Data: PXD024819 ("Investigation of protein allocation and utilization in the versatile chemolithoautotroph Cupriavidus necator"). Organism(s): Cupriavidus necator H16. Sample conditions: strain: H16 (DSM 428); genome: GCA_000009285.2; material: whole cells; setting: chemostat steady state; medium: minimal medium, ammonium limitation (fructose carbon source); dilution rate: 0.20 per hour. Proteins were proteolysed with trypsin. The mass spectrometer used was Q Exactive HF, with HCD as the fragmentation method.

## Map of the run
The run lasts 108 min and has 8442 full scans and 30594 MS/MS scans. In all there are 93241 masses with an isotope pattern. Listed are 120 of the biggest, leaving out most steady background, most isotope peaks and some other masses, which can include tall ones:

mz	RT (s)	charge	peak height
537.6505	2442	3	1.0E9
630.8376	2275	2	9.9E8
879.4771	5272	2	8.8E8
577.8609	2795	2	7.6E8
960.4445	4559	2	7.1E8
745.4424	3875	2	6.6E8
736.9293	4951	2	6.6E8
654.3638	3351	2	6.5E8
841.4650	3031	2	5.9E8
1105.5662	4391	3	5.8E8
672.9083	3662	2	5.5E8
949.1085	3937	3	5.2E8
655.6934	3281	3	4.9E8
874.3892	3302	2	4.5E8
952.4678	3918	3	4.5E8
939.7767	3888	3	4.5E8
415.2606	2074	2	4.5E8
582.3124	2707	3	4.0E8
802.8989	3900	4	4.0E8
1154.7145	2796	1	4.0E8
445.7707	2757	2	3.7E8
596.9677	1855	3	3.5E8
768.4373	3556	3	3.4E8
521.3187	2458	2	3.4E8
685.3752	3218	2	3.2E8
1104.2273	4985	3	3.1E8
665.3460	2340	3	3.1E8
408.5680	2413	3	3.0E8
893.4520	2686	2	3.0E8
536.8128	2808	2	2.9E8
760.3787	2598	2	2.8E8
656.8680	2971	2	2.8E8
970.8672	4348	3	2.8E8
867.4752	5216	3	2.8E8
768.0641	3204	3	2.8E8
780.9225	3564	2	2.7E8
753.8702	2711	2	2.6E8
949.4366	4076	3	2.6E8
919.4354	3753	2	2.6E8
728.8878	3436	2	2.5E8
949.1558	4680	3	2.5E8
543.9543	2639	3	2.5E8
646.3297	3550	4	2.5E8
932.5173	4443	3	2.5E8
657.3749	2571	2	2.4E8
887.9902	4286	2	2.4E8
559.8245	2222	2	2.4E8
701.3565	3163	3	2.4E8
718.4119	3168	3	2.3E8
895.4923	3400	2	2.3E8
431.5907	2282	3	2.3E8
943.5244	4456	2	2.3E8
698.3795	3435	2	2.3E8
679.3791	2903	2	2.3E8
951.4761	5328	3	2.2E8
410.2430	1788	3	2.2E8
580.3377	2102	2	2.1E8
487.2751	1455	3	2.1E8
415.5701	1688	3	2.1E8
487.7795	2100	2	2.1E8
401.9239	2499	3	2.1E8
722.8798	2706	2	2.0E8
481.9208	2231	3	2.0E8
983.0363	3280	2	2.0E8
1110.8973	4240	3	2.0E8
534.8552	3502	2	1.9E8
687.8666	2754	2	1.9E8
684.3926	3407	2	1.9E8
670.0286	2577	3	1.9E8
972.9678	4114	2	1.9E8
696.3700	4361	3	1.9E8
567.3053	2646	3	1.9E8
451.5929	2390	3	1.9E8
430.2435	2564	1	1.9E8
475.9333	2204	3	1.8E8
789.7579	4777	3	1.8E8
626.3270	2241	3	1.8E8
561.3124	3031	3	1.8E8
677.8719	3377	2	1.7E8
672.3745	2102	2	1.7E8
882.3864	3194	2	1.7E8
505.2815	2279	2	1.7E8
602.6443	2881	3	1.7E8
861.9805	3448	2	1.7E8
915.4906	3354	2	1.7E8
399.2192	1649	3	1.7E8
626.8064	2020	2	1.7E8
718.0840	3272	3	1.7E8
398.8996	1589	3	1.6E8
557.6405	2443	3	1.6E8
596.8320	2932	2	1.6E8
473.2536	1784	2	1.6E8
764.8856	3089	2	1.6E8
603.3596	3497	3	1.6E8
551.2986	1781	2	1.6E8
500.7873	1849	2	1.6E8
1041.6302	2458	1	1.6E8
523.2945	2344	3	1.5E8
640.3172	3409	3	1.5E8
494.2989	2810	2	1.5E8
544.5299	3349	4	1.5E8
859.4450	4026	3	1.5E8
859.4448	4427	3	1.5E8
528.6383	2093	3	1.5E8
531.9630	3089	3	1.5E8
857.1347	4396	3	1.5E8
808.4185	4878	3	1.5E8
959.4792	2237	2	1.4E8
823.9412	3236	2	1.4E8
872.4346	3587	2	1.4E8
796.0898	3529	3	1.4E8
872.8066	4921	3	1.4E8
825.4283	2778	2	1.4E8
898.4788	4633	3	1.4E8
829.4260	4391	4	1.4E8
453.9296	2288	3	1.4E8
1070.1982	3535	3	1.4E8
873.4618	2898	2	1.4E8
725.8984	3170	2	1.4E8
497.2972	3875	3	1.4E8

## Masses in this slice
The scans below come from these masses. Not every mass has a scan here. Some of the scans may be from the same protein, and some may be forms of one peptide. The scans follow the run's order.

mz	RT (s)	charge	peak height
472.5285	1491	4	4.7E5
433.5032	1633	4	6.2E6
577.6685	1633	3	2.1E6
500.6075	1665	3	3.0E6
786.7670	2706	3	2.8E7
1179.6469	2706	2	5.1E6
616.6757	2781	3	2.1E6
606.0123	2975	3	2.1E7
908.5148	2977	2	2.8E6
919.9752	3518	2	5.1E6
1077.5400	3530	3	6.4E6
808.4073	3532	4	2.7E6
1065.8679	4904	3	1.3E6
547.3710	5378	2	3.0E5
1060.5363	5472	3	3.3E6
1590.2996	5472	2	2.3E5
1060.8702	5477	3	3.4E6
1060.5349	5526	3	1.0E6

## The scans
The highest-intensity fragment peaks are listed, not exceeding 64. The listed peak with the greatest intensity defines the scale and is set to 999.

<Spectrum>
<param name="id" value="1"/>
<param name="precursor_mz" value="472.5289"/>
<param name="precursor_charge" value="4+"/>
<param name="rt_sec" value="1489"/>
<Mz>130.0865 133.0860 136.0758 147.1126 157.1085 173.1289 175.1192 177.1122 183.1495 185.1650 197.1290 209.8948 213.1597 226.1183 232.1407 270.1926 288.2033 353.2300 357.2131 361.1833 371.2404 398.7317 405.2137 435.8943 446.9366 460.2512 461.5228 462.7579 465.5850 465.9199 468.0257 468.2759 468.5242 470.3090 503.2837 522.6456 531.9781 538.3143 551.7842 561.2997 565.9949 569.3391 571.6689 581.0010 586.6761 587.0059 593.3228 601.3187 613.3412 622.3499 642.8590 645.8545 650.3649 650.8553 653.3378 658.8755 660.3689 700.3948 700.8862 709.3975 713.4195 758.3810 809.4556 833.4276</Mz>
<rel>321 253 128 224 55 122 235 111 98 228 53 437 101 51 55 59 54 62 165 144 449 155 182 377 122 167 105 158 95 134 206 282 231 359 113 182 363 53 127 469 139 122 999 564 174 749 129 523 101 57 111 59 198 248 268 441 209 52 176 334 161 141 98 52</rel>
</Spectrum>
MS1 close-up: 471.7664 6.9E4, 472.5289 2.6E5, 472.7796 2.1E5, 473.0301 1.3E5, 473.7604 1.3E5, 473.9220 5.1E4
Putative IDs: {"RITVTGSTLRPRPASFK": "90%"}
Protein: NAD(P)H-quinone oxidoreductase (H16_A1046, Q0KCT3)
Peak identities: 130.0865: y1-NH3; 147.1126: y1; 270.1926: b2; 353.2300: b3-H2O; 371.2404: b3; 446.9366: b12 3+; 468.0257: prec-H2O 4+; 468.2759: prec-NH3 4+; 468.5242: prec-NH3 4+ M+1; 470.3090: b4; 531.9781: b15 3+; 581.0010: b16 3+; 650.3649: y12-NH3 2+; 658.8755: y12 2+; 700.3948: y13-H2O 2+; 700.8862: y13-NH3 2+; 709.3975: y13 2+; 809.4556: y15 2+
Likely also present: KFEPQQVTVEGR, 3+, precursor 473.25. Ions: 175.1192: y1; 232.1407: y2; 361.1833: y3; 405.2137: b3; 460.2512: y4; 561.2997: y5; 660.3689: y6; 758.3810: b6

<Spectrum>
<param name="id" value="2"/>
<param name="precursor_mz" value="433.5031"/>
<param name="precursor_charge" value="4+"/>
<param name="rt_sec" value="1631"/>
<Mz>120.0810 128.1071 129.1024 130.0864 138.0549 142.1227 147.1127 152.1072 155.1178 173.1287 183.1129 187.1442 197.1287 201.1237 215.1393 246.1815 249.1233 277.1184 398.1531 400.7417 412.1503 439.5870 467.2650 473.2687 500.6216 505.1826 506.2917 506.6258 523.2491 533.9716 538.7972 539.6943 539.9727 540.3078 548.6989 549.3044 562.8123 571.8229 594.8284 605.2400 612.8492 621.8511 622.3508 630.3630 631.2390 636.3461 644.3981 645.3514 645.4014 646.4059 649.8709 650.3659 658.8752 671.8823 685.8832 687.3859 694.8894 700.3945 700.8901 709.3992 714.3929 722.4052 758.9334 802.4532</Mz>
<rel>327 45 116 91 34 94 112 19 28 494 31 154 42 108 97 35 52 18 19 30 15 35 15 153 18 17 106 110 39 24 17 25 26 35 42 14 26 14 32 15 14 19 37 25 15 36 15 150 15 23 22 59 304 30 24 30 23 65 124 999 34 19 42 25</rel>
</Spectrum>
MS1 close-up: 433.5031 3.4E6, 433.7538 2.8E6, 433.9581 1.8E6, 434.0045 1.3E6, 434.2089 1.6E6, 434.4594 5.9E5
Against scan 1, the neutral mass is about 156.10 Da lighter. Recurring here: that scan's y1, y12 2+ and y13 2+. Shifted by that mass: scan 1's b3 to 215.1393 (b2 here).
Putative IDs: {"ITVTGSTLRPRPASFK": "99%"}
Protein: NAD(P)H-quinone oxidoreductase (H16_A1046, Q0KCT3)
Peak identities: 120.0810: imm(F); 129.1024: y1-H2O; 130.0864: y1-NH3; 147.1127: y1; 173.1287: TV-CO internal; 183.1129: TV-H2O internal; 187.1442: a2; 197.1287: b2-H2O; 201.1237: TV internal; 215.1393: b2; 439.5870: y12 3+; 473.2687: y13 3+; 506.2917: y14 3+; 506.6258: y14 3+ M+1; 539.9727: y15 3+; 540.3078: y15 3+ M+1; 549.3044: y5; 621.8511: y11-NH3 2+; 630.3630: y11 2+; 649.8709: y12-H2O 2+; 650.3659: y12-NH3 2+; 658.8752: y12 2+; 700.3945: y13-H2O 2+; 700.8901: y13-NH3 2+; 709.3992: y13 2+; 758.9334: y14 2+; 802.4532: y7

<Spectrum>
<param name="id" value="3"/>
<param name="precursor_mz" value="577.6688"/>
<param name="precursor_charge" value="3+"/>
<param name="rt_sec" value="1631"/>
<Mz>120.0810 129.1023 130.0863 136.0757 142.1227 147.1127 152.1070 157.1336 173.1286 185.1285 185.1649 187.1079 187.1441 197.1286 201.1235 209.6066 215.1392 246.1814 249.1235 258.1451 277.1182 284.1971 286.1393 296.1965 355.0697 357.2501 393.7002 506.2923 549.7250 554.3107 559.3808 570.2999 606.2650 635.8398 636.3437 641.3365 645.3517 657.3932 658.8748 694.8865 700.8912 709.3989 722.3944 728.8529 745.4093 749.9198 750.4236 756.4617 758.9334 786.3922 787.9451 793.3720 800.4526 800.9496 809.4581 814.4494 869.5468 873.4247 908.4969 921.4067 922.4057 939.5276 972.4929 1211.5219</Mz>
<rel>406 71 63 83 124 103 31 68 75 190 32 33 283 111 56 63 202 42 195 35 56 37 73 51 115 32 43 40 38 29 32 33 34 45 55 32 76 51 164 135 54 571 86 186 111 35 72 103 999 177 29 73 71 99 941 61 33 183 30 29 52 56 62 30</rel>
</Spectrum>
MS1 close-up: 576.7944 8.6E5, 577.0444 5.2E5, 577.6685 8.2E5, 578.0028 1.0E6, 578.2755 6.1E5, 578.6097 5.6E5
Same neutral mass as scan 2, in a different charge state and at about the same time. Shared peaks include that scan's b2, y1, y12 2+, y13 2+, y14 2+ and y14 3+.
Putative IDs: {"ITVTGSTLRPRPASFK": "90%"}
Protein: NAD(P)H-quinone oxidoreductase (H16_A1046, Q0KCT3)
Peak identities: 120.0810: imm(F); 129.1023: y1-H2O; 130.0863: y1-NH3; 147.1127: y1; 173.1286: TV-CO internal; 187.1441: a2; 197.1286: b2-H2O; 201.1235: TV internal; 215.1392: b2; 258.1451: VTG internal; 296.1965: b3-H2O; 506.2923: y14 3+; 658.8748: y12 2+; 700.8912: y13-NH3 2+; 709.3989: y13 2+; 750.4236: y14-NH3 2+; 758.9334: y14 2+; 800.4526: y15-H2O 2+; 800.9496: y15-NH3 2+; 809.4581: y15 2+

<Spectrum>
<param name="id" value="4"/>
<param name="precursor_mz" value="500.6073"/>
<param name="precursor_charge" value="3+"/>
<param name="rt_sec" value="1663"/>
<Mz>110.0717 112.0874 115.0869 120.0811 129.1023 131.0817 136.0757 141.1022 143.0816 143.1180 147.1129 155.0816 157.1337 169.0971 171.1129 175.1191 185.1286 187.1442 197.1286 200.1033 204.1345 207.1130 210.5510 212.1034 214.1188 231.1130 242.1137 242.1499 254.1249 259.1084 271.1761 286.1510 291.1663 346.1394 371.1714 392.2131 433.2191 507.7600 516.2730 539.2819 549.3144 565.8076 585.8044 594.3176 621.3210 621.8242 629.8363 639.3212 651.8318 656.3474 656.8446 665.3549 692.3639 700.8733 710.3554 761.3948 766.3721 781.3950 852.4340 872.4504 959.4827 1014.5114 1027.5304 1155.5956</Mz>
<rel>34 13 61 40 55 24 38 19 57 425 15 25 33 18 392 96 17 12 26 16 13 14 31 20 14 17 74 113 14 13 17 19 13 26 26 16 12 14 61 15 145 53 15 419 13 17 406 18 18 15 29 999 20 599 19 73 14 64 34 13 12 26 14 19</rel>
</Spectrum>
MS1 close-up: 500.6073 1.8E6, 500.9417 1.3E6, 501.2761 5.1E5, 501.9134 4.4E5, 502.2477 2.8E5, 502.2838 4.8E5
Putative IDs: {"VAAAGVNRPDVFQR": "99%"}
Protein: NAD(P)H-quinone oxidoreductase (H16_A1046, Q0KCT3)
Peak identities: 112.0874: imm(R-NH3); 115.0869: AA-CO internal; 120.0811: imm(F); 143.0816: AA internal; 143.1180: a2; 171.1129: b2; 175.1191: y1; 200.1033: AAG internal; 214.1188: VN internal; 242.1499: b3; 286.1510: y2-NH3; 433.2191: y3-NH3; 507.7600: y8-NH3 2+; 516.2730: y8 2+; 549.3144: y4; 565.8076: y9 2+; 585.8044: y10-NH3 2+; 594.3176: y10 2+; 621.3210: y11-NH3 2+; 621.8242: y11-NH3 2+ M+1; 629.8363: y11 2+; 656.3474: y12-H2O 2+; 656.8446: y12-NH3 2+; 665.3549: y12 2+; 692.3639: y13-NH3 2+; 700.8733: y13 2+; 761.3948: y6; 1014.5114: y8-NH3

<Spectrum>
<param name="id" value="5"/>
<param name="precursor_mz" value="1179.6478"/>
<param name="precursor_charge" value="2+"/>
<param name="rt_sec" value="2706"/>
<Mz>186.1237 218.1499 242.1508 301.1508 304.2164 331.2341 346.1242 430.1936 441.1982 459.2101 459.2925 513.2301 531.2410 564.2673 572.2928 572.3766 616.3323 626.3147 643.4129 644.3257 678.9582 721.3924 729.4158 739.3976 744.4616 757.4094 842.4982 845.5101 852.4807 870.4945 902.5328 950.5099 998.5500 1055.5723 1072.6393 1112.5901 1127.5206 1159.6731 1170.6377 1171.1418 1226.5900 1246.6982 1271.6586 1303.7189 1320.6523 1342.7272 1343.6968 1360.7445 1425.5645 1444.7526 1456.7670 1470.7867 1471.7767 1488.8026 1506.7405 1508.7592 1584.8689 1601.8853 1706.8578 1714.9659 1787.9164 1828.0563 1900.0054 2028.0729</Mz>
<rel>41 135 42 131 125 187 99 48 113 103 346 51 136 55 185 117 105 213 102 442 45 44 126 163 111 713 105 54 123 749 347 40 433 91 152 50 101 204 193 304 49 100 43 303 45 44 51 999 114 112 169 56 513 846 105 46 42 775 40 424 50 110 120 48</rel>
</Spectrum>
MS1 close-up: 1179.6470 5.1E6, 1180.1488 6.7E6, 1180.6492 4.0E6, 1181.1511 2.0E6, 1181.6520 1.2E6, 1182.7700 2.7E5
Putative IDs: {"GKDETLLIQGGSSGIGTTAIQIAK": "99%"}
Protein: NAD(P)H-quinone oxidoreductase (H16_A1046, Q0KCT3)
Peak identities: 186.1237: b2; 218.1499: y2; 242.1508: IQ internal; 301.1508: b3; 331.2341: y3; 346.1242: DET internal; 430.1936: b4; 459.2101: DETL internal; 459.2925: y4; 513.2301: b5-H2O; 531.2410: b5; 572.3766: y5; 616.3323: a6; 626.3147: b6-H2O; 643.4129: y6; 644.3257: b6; 729.4158: a7; 739.3976: b7-H2O; 744.4616: y7; 757.4094: b7; 842.4982: a8; 845.5101: y8; 852.4807: b8-H2O; 870.4945: b8; 902.5328: y9; 950.5099: b20 2+; 998.5500: b9; 1055.5723: b10; 1072.6393: y11; 1112.5901: b11; 1159.6731: y12; 1170.6377: prec-H2O 2+; 1171.1418: prec-NH3 2+; 1246.6982: y13; 1303.7189: y14; 1342.7272: y15-H2O; 1360.7445: y15; 1456.7670: b15; 1470.7867: y16-H2O; 1471.7767: y16-NH3; 1488.8026: y16; 1584.8689: y17-NH3; 1601.8853: y17; 1714.9659: y18; 1828.0563: y19; 1900.0054: b20; 2028.0729: b21

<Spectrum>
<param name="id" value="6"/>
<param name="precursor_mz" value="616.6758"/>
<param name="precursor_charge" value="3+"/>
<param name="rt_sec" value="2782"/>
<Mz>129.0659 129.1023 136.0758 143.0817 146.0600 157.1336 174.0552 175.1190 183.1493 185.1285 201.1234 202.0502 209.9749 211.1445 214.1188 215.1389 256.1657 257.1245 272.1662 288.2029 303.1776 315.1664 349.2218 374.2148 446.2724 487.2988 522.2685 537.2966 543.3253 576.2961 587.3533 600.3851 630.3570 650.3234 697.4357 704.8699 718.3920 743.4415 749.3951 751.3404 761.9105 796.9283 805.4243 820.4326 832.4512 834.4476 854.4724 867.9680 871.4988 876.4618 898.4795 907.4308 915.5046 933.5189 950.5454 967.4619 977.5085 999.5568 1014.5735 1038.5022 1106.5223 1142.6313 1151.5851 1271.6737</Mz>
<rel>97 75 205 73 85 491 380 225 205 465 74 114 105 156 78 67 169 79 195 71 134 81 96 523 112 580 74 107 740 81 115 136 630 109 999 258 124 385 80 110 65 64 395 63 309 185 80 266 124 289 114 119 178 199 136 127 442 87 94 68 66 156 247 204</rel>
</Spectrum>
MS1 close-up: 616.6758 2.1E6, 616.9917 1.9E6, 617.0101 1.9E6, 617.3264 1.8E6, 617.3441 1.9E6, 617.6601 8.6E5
Putative IDs: {"IAAALHEQVW[+31.9898]PLLAAGR": "90%"}
Protein: NAD(P)H-quinone oxidoreductase (H16_A1046, Q0KCT3)
Peak identities: 129.0659: AG internal; 143.0817: AA internal; 157.1336: a2; 175.1190: y1; 183.1493: PL-CO internal; 185.1285: b2; 211.1445: PL internal; 214.1188: AAA internal; 256.1657: b3; 303.1776: y3; 349.2218: y7 2+; 374.2148: y4; 487.2988: y5; 576.2961: b10 2+; 600.3851: y6; 697.4357: y7; 704.8699: y12 2+; 796.9283: y14 2+; 832.4512: y15 2+; 834.4476: b8; 867.9680: y16 2+; 898.4795: y8-NH3; 915.5046: y8; 933.5189: b9; 1014.5735: y9; 1142.6313: y10; 1151.5851: b10; 1271.6737: y11

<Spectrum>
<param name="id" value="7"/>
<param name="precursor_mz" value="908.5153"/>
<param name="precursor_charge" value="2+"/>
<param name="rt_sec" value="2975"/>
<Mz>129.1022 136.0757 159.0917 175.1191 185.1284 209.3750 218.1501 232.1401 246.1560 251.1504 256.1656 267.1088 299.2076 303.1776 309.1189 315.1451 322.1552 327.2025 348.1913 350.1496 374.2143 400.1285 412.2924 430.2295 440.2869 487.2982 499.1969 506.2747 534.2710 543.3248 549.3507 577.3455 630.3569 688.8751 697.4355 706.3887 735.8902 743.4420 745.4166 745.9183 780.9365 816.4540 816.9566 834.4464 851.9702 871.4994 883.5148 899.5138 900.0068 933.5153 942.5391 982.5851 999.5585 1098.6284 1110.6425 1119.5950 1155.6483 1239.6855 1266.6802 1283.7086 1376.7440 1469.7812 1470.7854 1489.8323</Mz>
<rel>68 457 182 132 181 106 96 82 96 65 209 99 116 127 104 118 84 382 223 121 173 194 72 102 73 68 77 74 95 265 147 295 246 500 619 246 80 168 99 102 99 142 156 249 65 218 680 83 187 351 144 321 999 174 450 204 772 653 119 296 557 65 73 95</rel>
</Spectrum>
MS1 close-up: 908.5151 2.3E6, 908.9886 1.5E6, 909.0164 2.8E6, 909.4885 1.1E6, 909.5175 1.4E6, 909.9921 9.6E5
Against scan 6, the neutral mass is about 31.99 Da lighter. Recurring here: scan 6's b3, b8, b9, y1, y3, y4, y5 and y7. Shifted by that mass: scan 6's b10 to 1119.5950, y8 to 883.5148, y9 to 982.5851, y10 to 1110.6425, y11 to 1239.6855.
Putative IDs: {"IAAALHEQVWPLLAAGR": "99%"}
Protein: NAD(P)H-quinone oxidoreductase (H16_A1046, Q0KCT3)
Peak identities: 159.0917: imm(W); 175.1191: y1; 185.1284: b2; 232.1401: y2; 251.1504: LH internal; 256.1656: b3; 267.1088: HE internal; 299.2076: a4; 303.1776: y3; 327.2025: b4; 374.2143: y4; 412.2924: a5; 440.2869: b5; 487.2982: y5; 549.3507: a6; 577.3455: b6; 688.8751: y12 2+; 697.4355: y7; 706.3887: b7; 745.4166: y13 2+; 745.9183: y13 2+ M+1; 780.9365: y14 2+; 816.4540: y15 2+; 816.9566: y15 2+ M+1; 834.4464: b8; 851.9702: y16 2+; 883.5148: y8; 899.5138: prec-H2O 2+; 900.0068: prec-NH3 2+; 933.5153: b9; 982.5851: y9; 1110.6425: y10; 1119.5950: b10; 1239.6855: y11; 1376.7440: y12; 1489.8323: y13
Likely also present: LAYWQGVGAQLSPTVAR, 2+, precursor 908.99. Ions: 246.1560: y2; 348.1913: b3; 534.2710: b4; 543.3248: y5; 630.3569: y6; 743.4420: y7; 871.4994: y8; 942.5391: y9; 999.5585: y10; 1098.6284: y11; 1155.6483: y12; 1283.7086: y13; 1469.7812: y14

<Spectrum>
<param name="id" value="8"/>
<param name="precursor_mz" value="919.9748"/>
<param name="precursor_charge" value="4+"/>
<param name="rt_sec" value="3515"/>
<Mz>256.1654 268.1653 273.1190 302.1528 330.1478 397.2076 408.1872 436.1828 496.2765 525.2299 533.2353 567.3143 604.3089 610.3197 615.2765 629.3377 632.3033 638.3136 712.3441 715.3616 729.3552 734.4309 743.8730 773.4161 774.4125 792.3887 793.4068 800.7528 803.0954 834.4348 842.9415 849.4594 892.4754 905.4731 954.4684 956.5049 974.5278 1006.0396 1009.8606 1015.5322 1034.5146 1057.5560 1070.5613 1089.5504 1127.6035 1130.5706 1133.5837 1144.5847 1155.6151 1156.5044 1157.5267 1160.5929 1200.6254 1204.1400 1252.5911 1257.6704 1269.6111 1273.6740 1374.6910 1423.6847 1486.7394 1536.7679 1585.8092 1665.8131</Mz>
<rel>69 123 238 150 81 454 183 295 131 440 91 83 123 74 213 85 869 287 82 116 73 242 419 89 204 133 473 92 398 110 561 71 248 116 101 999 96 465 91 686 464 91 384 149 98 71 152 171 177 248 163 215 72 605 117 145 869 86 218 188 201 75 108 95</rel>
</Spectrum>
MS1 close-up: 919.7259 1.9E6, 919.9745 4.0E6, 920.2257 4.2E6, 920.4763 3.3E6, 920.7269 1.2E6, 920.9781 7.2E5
Putative IDs: {"TGNYPVPPGASDLPGLEVAGVVVGGDLSHADNRFGLK as its M+1 isotope": "99%"}
Protein: NAD(P)H-quinone oxidoreductase (H16_A1046, Q0KCT3)
Peak identities: 256.1654: GVV internal; 268.1653: LPG internal; 273.1190: b3; 397.2076: PGLE internal; 408.1872: a4; 436.1828: b4; 496.2765: PGLEV internal; 525.2299: PPGASD internal; 533.2353: b5; 567.3143: PGLEVA internal; 604.3089: a6; 615.2765: b6-NH3; 629.3377: y11 2+; 632.3033: b6; 715.3616: y13 2+; 729.3552: b7; 734.4309: y6; 743.8730: y14 2+; 793.4068: y15 2+; 803.0954: y24 3+; 834.4348: y16-NH3 2+; 842.9415: y16 2+; 849.4594: y7; 892.4754: y17 2+; 954.4684: b10; 956.5049: y19 2+; 1006.0396: y20 2+; 1015.5322: y31 3+; 1057.5560: y9; 1070.5613: y21 2+; 1144.5847: y10; 1155.6151: y23 2+; 1204.1400: y24 2+; 1252.5911: b13-NH3; 1257.6704: y11; 1269.6111: b13; 1423.6847: b15; 1486.7394: y14; 1536.7679: b16; 1585.8092: y15; 1665.8131: b17

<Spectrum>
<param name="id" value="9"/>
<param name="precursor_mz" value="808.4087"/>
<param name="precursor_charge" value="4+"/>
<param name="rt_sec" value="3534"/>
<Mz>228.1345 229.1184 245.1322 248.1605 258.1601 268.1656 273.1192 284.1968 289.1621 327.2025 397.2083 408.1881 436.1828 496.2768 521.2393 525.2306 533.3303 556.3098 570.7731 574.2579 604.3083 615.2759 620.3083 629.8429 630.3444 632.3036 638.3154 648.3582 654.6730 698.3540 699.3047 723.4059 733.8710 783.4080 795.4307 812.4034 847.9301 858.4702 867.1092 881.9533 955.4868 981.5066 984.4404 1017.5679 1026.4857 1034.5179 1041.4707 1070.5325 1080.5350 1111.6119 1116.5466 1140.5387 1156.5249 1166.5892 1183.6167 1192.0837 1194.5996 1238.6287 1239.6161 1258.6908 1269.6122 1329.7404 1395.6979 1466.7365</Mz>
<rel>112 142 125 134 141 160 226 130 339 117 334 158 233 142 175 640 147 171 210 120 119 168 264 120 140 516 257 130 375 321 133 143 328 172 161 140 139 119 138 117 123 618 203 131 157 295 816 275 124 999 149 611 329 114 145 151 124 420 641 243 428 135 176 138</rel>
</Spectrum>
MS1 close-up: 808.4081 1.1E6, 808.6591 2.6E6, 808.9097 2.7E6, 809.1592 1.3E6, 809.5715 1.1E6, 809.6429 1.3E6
Putative IDs: {"TGNYPVPPGASDLPGLEVAGVVVGGDLSHADNR": "99%"}
Protein: NAD(P)H-quinone oxidoreductase (H16_A1046, Q0KCT3)
Peak identities: 228.1345: VAG internal; 229.1184: DL internal; 268.1656: LPG internal; 273.1192: b3; 289.1621: y2; 327.2025: VAGV internal; 397.2083: PGLE internal; 408.1881: a4; 436.1828: b4; 496.2768: PGLEV internal; 521.2393: y10 2+; 525.2306: PPGASD internal; 570.7731: y11 2+; 604.3083: a6; 615.2759: b6-NH3; 620.3083: y12 2+; 632.3036: b6; 654.6730: y20 3+; 698.3540: y14 2+; 733.8710: y15 2+; 783.4080: y16 2+; 812.4034: y7; 847.9301: y17 2+; 867.1092: y27 3+; 981.5066: y20 2+; 984.4404: y9; 1041.4707: y10; 1140.5387: y11; 1156.5249: b12; 1194.5996: y25-NH3 2+; 1239.6161: y12; 1269.6122: b13; 1395.6979: y14; 1466.7365: y15

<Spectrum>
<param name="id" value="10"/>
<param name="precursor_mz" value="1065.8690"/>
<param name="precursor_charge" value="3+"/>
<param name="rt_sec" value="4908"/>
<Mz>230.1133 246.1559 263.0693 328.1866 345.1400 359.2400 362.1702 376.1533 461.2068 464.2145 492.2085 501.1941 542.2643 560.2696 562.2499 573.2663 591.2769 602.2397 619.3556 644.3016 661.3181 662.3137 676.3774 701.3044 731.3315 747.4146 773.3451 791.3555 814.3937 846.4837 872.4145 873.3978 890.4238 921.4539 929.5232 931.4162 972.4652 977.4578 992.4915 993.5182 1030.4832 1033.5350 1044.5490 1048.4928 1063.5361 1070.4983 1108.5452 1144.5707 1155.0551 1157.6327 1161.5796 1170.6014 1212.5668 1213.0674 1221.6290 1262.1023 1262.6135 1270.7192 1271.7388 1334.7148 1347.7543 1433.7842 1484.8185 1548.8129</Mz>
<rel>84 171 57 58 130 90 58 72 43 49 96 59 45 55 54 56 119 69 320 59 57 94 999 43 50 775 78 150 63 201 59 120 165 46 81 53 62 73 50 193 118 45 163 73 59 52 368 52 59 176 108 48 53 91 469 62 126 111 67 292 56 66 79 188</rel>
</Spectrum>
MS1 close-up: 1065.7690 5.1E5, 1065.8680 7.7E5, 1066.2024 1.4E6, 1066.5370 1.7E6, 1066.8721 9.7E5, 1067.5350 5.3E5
Putative IDs: {"TQDFVAEVSALTGGN[+0.9840]GVDVILDM[+15.9949]VAGPYLAR": "85%"}
Protein: NAD(P)H-quinone oxidoreductase (H16_A1046, Q0KCT3)
Peak identities: 230.1133: b2; 246.1559: y2; 263.0693: DM[+15.9949] internal; 328.1866: DVI internal; 345.1400: b3; 359.2400: y3; 362.1702: DFV internal; 376.1533: LDM[+15.9949] internal; 464.2145: a4; 492.2085: b4; 573.2663: b5-H2O; 591.2769: b5; 619.3556: y5; 644.3016: b6-H2O; 662.3137: b6; 676.3774: y6; 747.4146: y7; 773.3451: b7-H2O; 791.3555: b7; 846.4837: y8; 872.4145: b8-H2O; 873.3978: b8-NH3; 890.4238: b8; 929.5232: y9-CH4SO; 977.4578: b9; 993.5182: y9; 1030.4832: b10-H2O; 1044.5490: y10-CH4SO; 1048.4928: b10; 1108.5452: y10; 1157.6327: y11-CH4SO; 1161.5796: b11; 1221.6290: y11; 1270.7192: y12-CH4SO; 1334.7148: y12; 1433.7842: y13; 1484.8185: y14-CH4SO; 1548.8129: y14

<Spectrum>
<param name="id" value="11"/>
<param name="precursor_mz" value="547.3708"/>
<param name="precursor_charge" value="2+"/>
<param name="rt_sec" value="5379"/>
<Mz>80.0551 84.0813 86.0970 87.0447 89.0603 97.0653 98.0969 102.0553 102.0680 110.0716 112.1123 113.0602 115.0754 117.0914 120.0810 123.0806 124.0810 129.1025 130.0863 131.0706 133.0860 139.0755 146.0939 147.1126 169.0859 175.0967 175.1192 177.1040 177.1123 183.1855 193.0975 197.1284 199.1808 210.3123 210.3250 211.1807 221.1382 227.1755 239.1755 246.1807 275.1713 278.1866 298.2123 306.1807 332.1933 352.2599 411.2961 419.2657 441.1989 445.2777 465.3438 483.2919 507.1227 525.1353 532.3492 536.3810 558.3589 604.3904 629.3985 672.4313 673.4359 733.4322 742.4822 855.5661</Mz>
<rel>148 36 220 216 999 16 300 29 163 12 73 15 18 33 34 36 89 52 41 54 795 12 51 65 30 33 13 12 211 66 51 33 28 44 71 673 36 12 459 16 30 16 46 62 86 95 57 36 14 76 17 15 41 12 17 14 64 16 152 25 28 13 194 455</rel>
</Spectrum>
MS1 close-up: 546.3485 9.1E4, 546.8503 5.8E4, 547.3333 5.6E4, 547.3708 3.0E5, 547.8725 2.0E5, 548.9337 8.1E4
Putative IDs: {"[+26.0157]-IVIIALLGGAK": "80%"}
Protein: NAD(P)H-quinone oxidoreductase (H16_A1046, Q0KCT3), if the peptide is right
Peak identities: 84.0813: imm(K-NH3); 86.0970: imm(L/I); 112.1123: a1; 129.1025: y1-H2O; 130.0863: y1-NH3; 147.1126: y1; 211.1807: a2; 239.1755: b2; 275.1713: y3; 298.2123: IIA internal; 332.1933: y4; 352.2599: b3; 411.2961: IIAL internal; 445.2777: y5; 465.3438: b4; 536.3810: b5; 558.3589: y6; 629.3985: y7; 742.4822: y8; 855.5661: y9

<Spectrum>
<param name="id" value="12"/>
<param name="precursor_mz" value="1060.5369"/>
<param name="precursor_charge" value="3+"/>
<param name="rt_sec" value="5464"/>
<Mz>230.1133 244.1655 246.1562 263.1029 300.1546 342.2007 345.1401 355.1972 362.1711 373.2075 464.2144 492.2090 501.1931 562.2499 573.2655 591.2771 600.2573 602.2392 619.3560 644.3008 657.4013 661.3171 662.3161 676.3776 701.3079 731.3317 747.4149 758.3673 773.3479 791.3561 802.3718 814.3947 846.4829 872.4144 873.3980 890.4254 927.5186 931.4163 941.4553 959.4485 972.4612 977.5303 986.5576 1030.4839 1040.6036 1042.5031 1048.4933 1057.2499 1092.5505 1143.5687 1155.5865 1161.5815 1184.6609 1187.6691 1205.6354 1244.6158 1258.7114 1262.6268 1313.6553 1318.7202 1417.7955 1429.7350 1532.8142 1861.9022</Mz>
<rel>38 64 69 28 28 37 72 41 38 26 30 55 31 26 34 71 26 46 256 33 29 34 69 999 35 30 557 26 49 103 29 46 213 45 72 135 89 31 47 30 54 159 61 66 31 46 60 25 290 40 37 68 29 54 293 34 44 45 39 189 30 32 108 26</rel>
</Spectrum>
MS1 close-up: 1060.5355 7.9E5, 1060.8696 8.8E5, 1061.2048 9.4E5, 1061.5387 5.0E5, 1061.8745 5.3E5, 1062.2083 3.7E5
Relative to scan 10, the neutral mass is about 16.00 Da lighter. Recurring here: scan 10's b8, b10, b11, y2, y5, y6, y7 and y8. Shifted by that mass: that scan's y9 to 977.5303, y10 to 1092.5505, y11 to 1205.6354, y12 to 1318.7202, y13 to 1417.7955.
Putative IDs: {"TQDFVAEVSALTGGN[+0.9840]GVDVILDMVAGPYLAR": "90%"}
Protein: NAD(P)H-quinone oxidoreductase (H16_A1046, Q0KCT3)
Peak identities: 230.1133: b2; 246.1562: y2; 263.1029: DF internal; 300.1546: VAE internal; 342.2007: ILD internal; 345.1401: b3; 362.1711: DFV internal; 373.2075: SALT internal; 464.2144: a4; 492.2090: b4; 573.2655: b5-H2O; 591.2771: b5; 619.3560: y5; 644.3008: b6-H2O; 662.3161: b6; 676.3776: y6; 747.4149: y7; 773.3479: b7-H2O; 791.3561: b7; 846.4829: y8; 872.4144: b8-H2O; 873.3980: b8-NH3; 890.4254: b8; 959.4485: b9-H2O; 977.5303: y9; 1030.4839: b10-H2O; 1048.4933: b10; 1092.5505: y10; 1143.5687: b11-H2O; 1161.5815: b11; 1205.6354: y11; 1244.6158: b12-H2O; 1262.6268: b12; 1318.7202: y12; 1417.7955: y13; 1532.8142: y14

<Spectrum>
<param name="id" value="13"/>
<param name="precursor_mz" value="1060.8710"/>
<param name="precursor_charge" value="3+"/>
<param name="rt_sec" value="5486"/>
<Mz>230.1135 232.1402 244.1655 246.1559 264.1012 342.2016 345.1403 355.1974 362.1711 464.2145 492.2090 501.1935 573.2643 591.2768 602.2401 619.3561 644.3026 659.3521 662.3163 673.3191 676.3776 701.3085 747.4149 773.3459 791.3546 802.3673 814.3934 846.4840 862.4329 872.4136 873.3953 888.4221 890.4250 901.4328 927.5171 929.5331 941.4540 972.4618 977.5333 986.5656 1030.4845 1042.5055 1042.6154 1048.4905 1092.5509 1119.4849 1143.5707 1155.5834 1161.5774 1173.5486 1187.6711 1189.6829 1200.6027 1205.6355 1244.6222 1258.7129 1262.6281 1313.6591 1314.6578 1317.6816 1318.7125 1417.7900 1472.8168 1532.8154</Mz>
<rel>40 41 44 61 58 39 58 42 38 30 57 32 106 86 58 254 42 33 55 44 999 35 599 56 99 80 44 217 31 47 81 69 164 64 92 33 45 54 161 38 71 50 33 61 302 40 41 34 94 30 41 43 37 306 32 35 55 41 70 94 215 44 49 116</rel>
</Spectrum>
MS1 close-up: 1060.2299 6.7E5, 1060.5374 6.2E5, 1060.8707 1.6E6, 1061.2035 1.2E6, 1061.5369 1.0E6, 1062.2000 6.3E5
Putative IDs: {"TQDFVAEVSALTGGN[+0.9840]GVDVILDMVAGPYLAR as its M+1 isotope": "90%"}
Protein: NAD(P)H-quinone oxidoreductase (H16_A1046, Q0KCT3)
Peak identities: 230.1135: b2; 246.1559: y2; 342.2016: ILD internal; 345.1403: b3; 362.1711: DFV internal; 464.2145: a4; 492.2090: b4; 573.2643: b5-H2O; 591.2768: b5; 619.3561: y5; 644.3026: b6-H2O; 659.3521: y6-NH3; 662.3163: b6; 676.3776: y6; 747.4149: y7; 773.3459: b7-H2O; 791.3546: b7; 846.4840: y8; 862.4329: a8; 872.4136: b8-H2O; 873.3953: b8-NH3; 890.4250: b8; 1030.4845: b10-H2O; 1048.4905: b10; 1092.5509: y10; 1143.5707: b11-H2O; 1161.5774: b11; 1205.6355: y11; 1244.6222: b12-H2O; 1262.6281: b12; 1318.7125: y12; 1417.7900: y13; 1532.8154: y14

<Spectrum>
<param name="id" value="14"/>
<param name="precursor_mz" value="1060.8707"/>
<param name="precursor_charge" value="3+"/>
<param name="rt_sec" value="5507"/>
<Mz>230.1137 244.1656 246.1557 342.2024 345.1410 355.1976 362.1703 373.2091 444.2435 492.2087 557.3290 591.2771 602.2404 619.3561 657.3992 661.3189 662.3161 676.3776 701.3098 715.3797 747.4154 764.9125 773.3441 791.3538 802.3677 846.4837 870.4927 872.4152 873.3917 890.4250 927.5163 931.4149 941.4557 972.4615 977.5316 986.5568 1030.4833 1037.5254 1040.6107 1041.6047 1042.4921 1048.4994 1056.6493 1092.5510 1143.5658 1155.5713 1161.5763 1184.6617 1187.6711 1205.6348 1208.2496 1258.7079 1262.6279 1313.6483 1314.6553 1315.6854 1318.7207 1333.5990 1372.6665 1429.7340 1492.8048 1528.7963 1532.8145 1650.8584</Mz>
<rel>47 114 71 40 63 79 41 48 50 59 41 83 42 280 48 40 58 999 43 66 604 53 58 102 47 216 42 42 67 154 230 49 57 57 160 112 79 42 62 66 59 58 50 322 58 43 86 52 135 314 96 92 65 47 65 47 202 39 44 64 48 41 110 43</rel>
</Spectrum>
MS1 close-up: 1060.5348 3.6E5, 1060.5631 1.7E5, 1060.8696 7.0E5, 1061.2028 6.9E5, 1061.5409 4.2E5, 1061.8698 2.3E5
Putative IDs: {"TQDFVAEVSALTGGN[+0.9840]GVDVILDMVAGPYLAR as its M+1 isotope": "90%"}
Protein: NAD(P)H-quinone oxidoreductase (H16_A1046, Q0KCT3)
Peak identities: 230.1137: b2; 246.1557: y2; 342.2024: ILD internal; 345.1410: b3; 362.1703: DFV internal; 373.2091: SALT internal; 492.2087: b4; 591.2771: b5; 619.3561: y5; 662.3161: b6; 676.3776: y6; 747.4154: y7; 773.3441: b7-H2O; 791.3538: b7; 846.4837: y8; 872.4152: b8-H2O; 873.3917: b8-NH3; 890.4250: b8; 977.5316: y9; 1030.4833: b10-H2O; 1048.4994: b10; 1092.5510: y10; 1143.5658: b11-H2O; 1161.5763: b11; 1205.6348: y11; 1262.6279: b12; 1318.7207: y12; 1532.8145: y14

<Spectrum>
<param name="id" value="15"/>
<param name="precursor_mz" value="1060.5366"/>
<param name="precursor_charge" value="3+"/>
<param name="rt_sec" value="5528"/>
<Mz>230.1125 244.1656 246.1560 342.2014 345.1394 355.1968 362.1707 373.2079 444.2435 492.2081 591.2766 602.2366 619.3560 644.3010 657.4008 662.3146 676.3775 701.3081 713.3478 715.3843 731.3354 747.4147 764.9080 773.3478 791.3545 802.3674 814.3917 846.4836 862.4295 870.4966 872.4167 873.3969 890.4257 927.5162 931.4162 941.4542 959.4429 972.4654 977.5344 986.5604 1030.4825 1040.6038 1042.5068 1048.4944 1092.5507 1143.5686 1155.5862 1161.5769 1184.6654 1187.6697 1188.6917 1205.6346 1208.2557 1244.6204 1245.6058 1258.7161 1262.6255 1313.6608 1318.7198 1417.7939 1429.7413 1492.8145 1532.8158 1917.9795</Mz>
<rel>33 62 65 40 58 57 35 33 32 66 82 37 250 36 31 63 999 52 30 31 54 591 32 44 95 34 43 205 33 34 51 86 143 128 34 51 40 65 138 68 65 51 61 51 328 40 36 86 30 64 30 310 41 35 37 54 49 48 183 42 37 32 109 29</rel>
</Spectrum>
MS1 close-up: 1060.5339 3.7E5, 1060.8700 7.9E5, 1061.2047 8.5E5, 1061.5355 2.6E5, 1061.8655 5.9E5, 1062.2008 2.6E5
The same precursor as scan 12. The peaks in common include scan 12's y6, y7, y8, y10, y11, y12, y13 and y14.
Putative IDs: {"TQDFVAEVSALTGGN[+0.9840]GVDVILDMVAGPYLAR": "90%"}
Protein: NAD(P)H-quinone oxidoreductase (H16_A1046, Q0KCT3)
Peak identities: 230.1125: b2; 246.1560: y2; 342.2014: ILD internal; 345.1394: b3; 362.1707: DFV internal; 373.2079: SALT internal; 492.2081: b4; 591.2766: b5; 619.3560: y5; 644.3010: b6-H2O; 662.3146: b6; 676.3775: y6; 747.4147: y7; 773.3478: b7-H2O; 791.3545: b7; 846.4836: y8; 862.4295: a8; 872.4167: b8-H2O; 873.3969: b8-NH3; 890.4257: b8; 959.4429: b9-H2O; 1030.4825: b10-H2O; 1048.4944: b10; 1092.5507: y10; 1143.5686: b11-H2O; 1161.5769: b11; 1205.6346: y11; 1244.6204: b12-H2O; 1245.6058: b12-NH3; 1262.6255: b12; 1318.7198: y12; 1417.7939: y13; 1532.8158: y14; 1917.9795: y19

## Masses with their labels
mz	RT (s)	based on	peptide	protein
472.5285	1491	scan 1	RITVTGSTLRPRPASFK	NAD(P)H-quinone oxidoreductase (Q0KCT3)
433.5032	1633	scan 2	ITVTGSTLRPRPASFK	NAD(P)H-quinone oxidoreductase (Q0KCT3)
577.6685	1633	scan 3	ITVTGSTLRPRPASFK	NAD(P)H-quinone oxidoreductase (Q0KCT3)
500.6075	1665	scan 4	VAAAGVNRPDVFQR	NAD(P)H-quinone oxidoreductase (Q0KCT3)
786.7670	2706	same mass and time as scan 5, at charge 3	GKDETLLIQGGSSGIGTTAIQIAK	NAD(P)H-quinone oxidoreductase (Q0KCT3)
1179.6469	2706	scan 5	GKDETLLIQGGSSGIGTTAIQIAK	NAD(P)H-quinone oxidoreductase (Q0KCT3)
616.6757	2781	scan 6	IAAALHEQVW[+31.9898]PLLAAGR	NAD(P)H-quinone oxidoreductase (Q0KCT3)
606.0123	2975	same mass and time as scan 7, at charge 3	IAAALHEQVWPLLAAGR	NAD(P)H-quinone oxidoreductase (Q0KCT3)
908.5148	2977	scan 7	IAAALHEQVWPLLAAGR	NAD(P)H-quinone oxidoreductase (Q0KCT3)
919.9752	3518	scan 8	TGNYPVPPGASDLPGLEVAGVVVGGDLSHADNRFGLK as its M+1 isotope	NAD(P)H-quinone oxidoreductase (Q0KCT3)
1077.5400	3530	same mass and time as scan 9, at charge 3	TGNYPVPPGASDLPGLEVAGVVVGGDLSHADNR	NAD(P)H-quinone oxidoreductase (Q0KCT3)
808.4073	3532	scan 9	TGNYPVPPGASDLPGLEVAGVVVGGDLSHADNR	NAD(P)H-quinone oxidoreductase (Q0KCT3)
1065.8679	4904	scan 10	TQDFVAEVSALTGGN[+0.9840]GVDVILDM[+15.9949]VAGPYLAR	NAD(P)H-quinone oxidoreductase (Q0KCT3)
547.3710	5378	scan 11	[+26.0157]-IVIIALLGGAK (uncertain)	NAD(P)H-quinone oxidoreductase (Q0KCT3), if the peptide is right
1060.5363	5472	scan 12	TQDFVAEVSALTGGN[+0.9840]GVDVILDMVAGPYLAR	NAD(P)H-quinone oxidoreductase (Q0KCT3)
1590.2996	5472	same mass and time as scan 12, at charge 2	TQDFVAEVSALTGGN[+0.9840]GVDVILDMVAGPYLAR	NAD(P)H-quinone oxidoreductase (Q0KCT3)
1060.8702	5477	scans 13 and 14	TQDFVAEVSALTGGN[+0.9840]GVDVILDMVAGPYLAR as its M+1 isotope	NAD(P)H-quinone oxidoreductase (Q0KCT3)
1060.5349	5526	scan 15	TQDFVAEVSALTGGN[+0.9840]GVDVILDMVAGPYLAR	NAD(P)H-quinone oxidoreductase (Q0KCT3)

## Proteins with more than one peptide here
- Scans 1, 2, 3, 4, 5, 6, 7, 8, 9, 10, 12, 13, 14 and 15: 8 peptides of NAD(P)H-quinone oxidoreductase (H16_A1046, Q0KCT3). These scans cover residues 34-84, 147-170, 202-232, 265-281 and 284-300 of its 334 residues. Scan 11 may belong here too.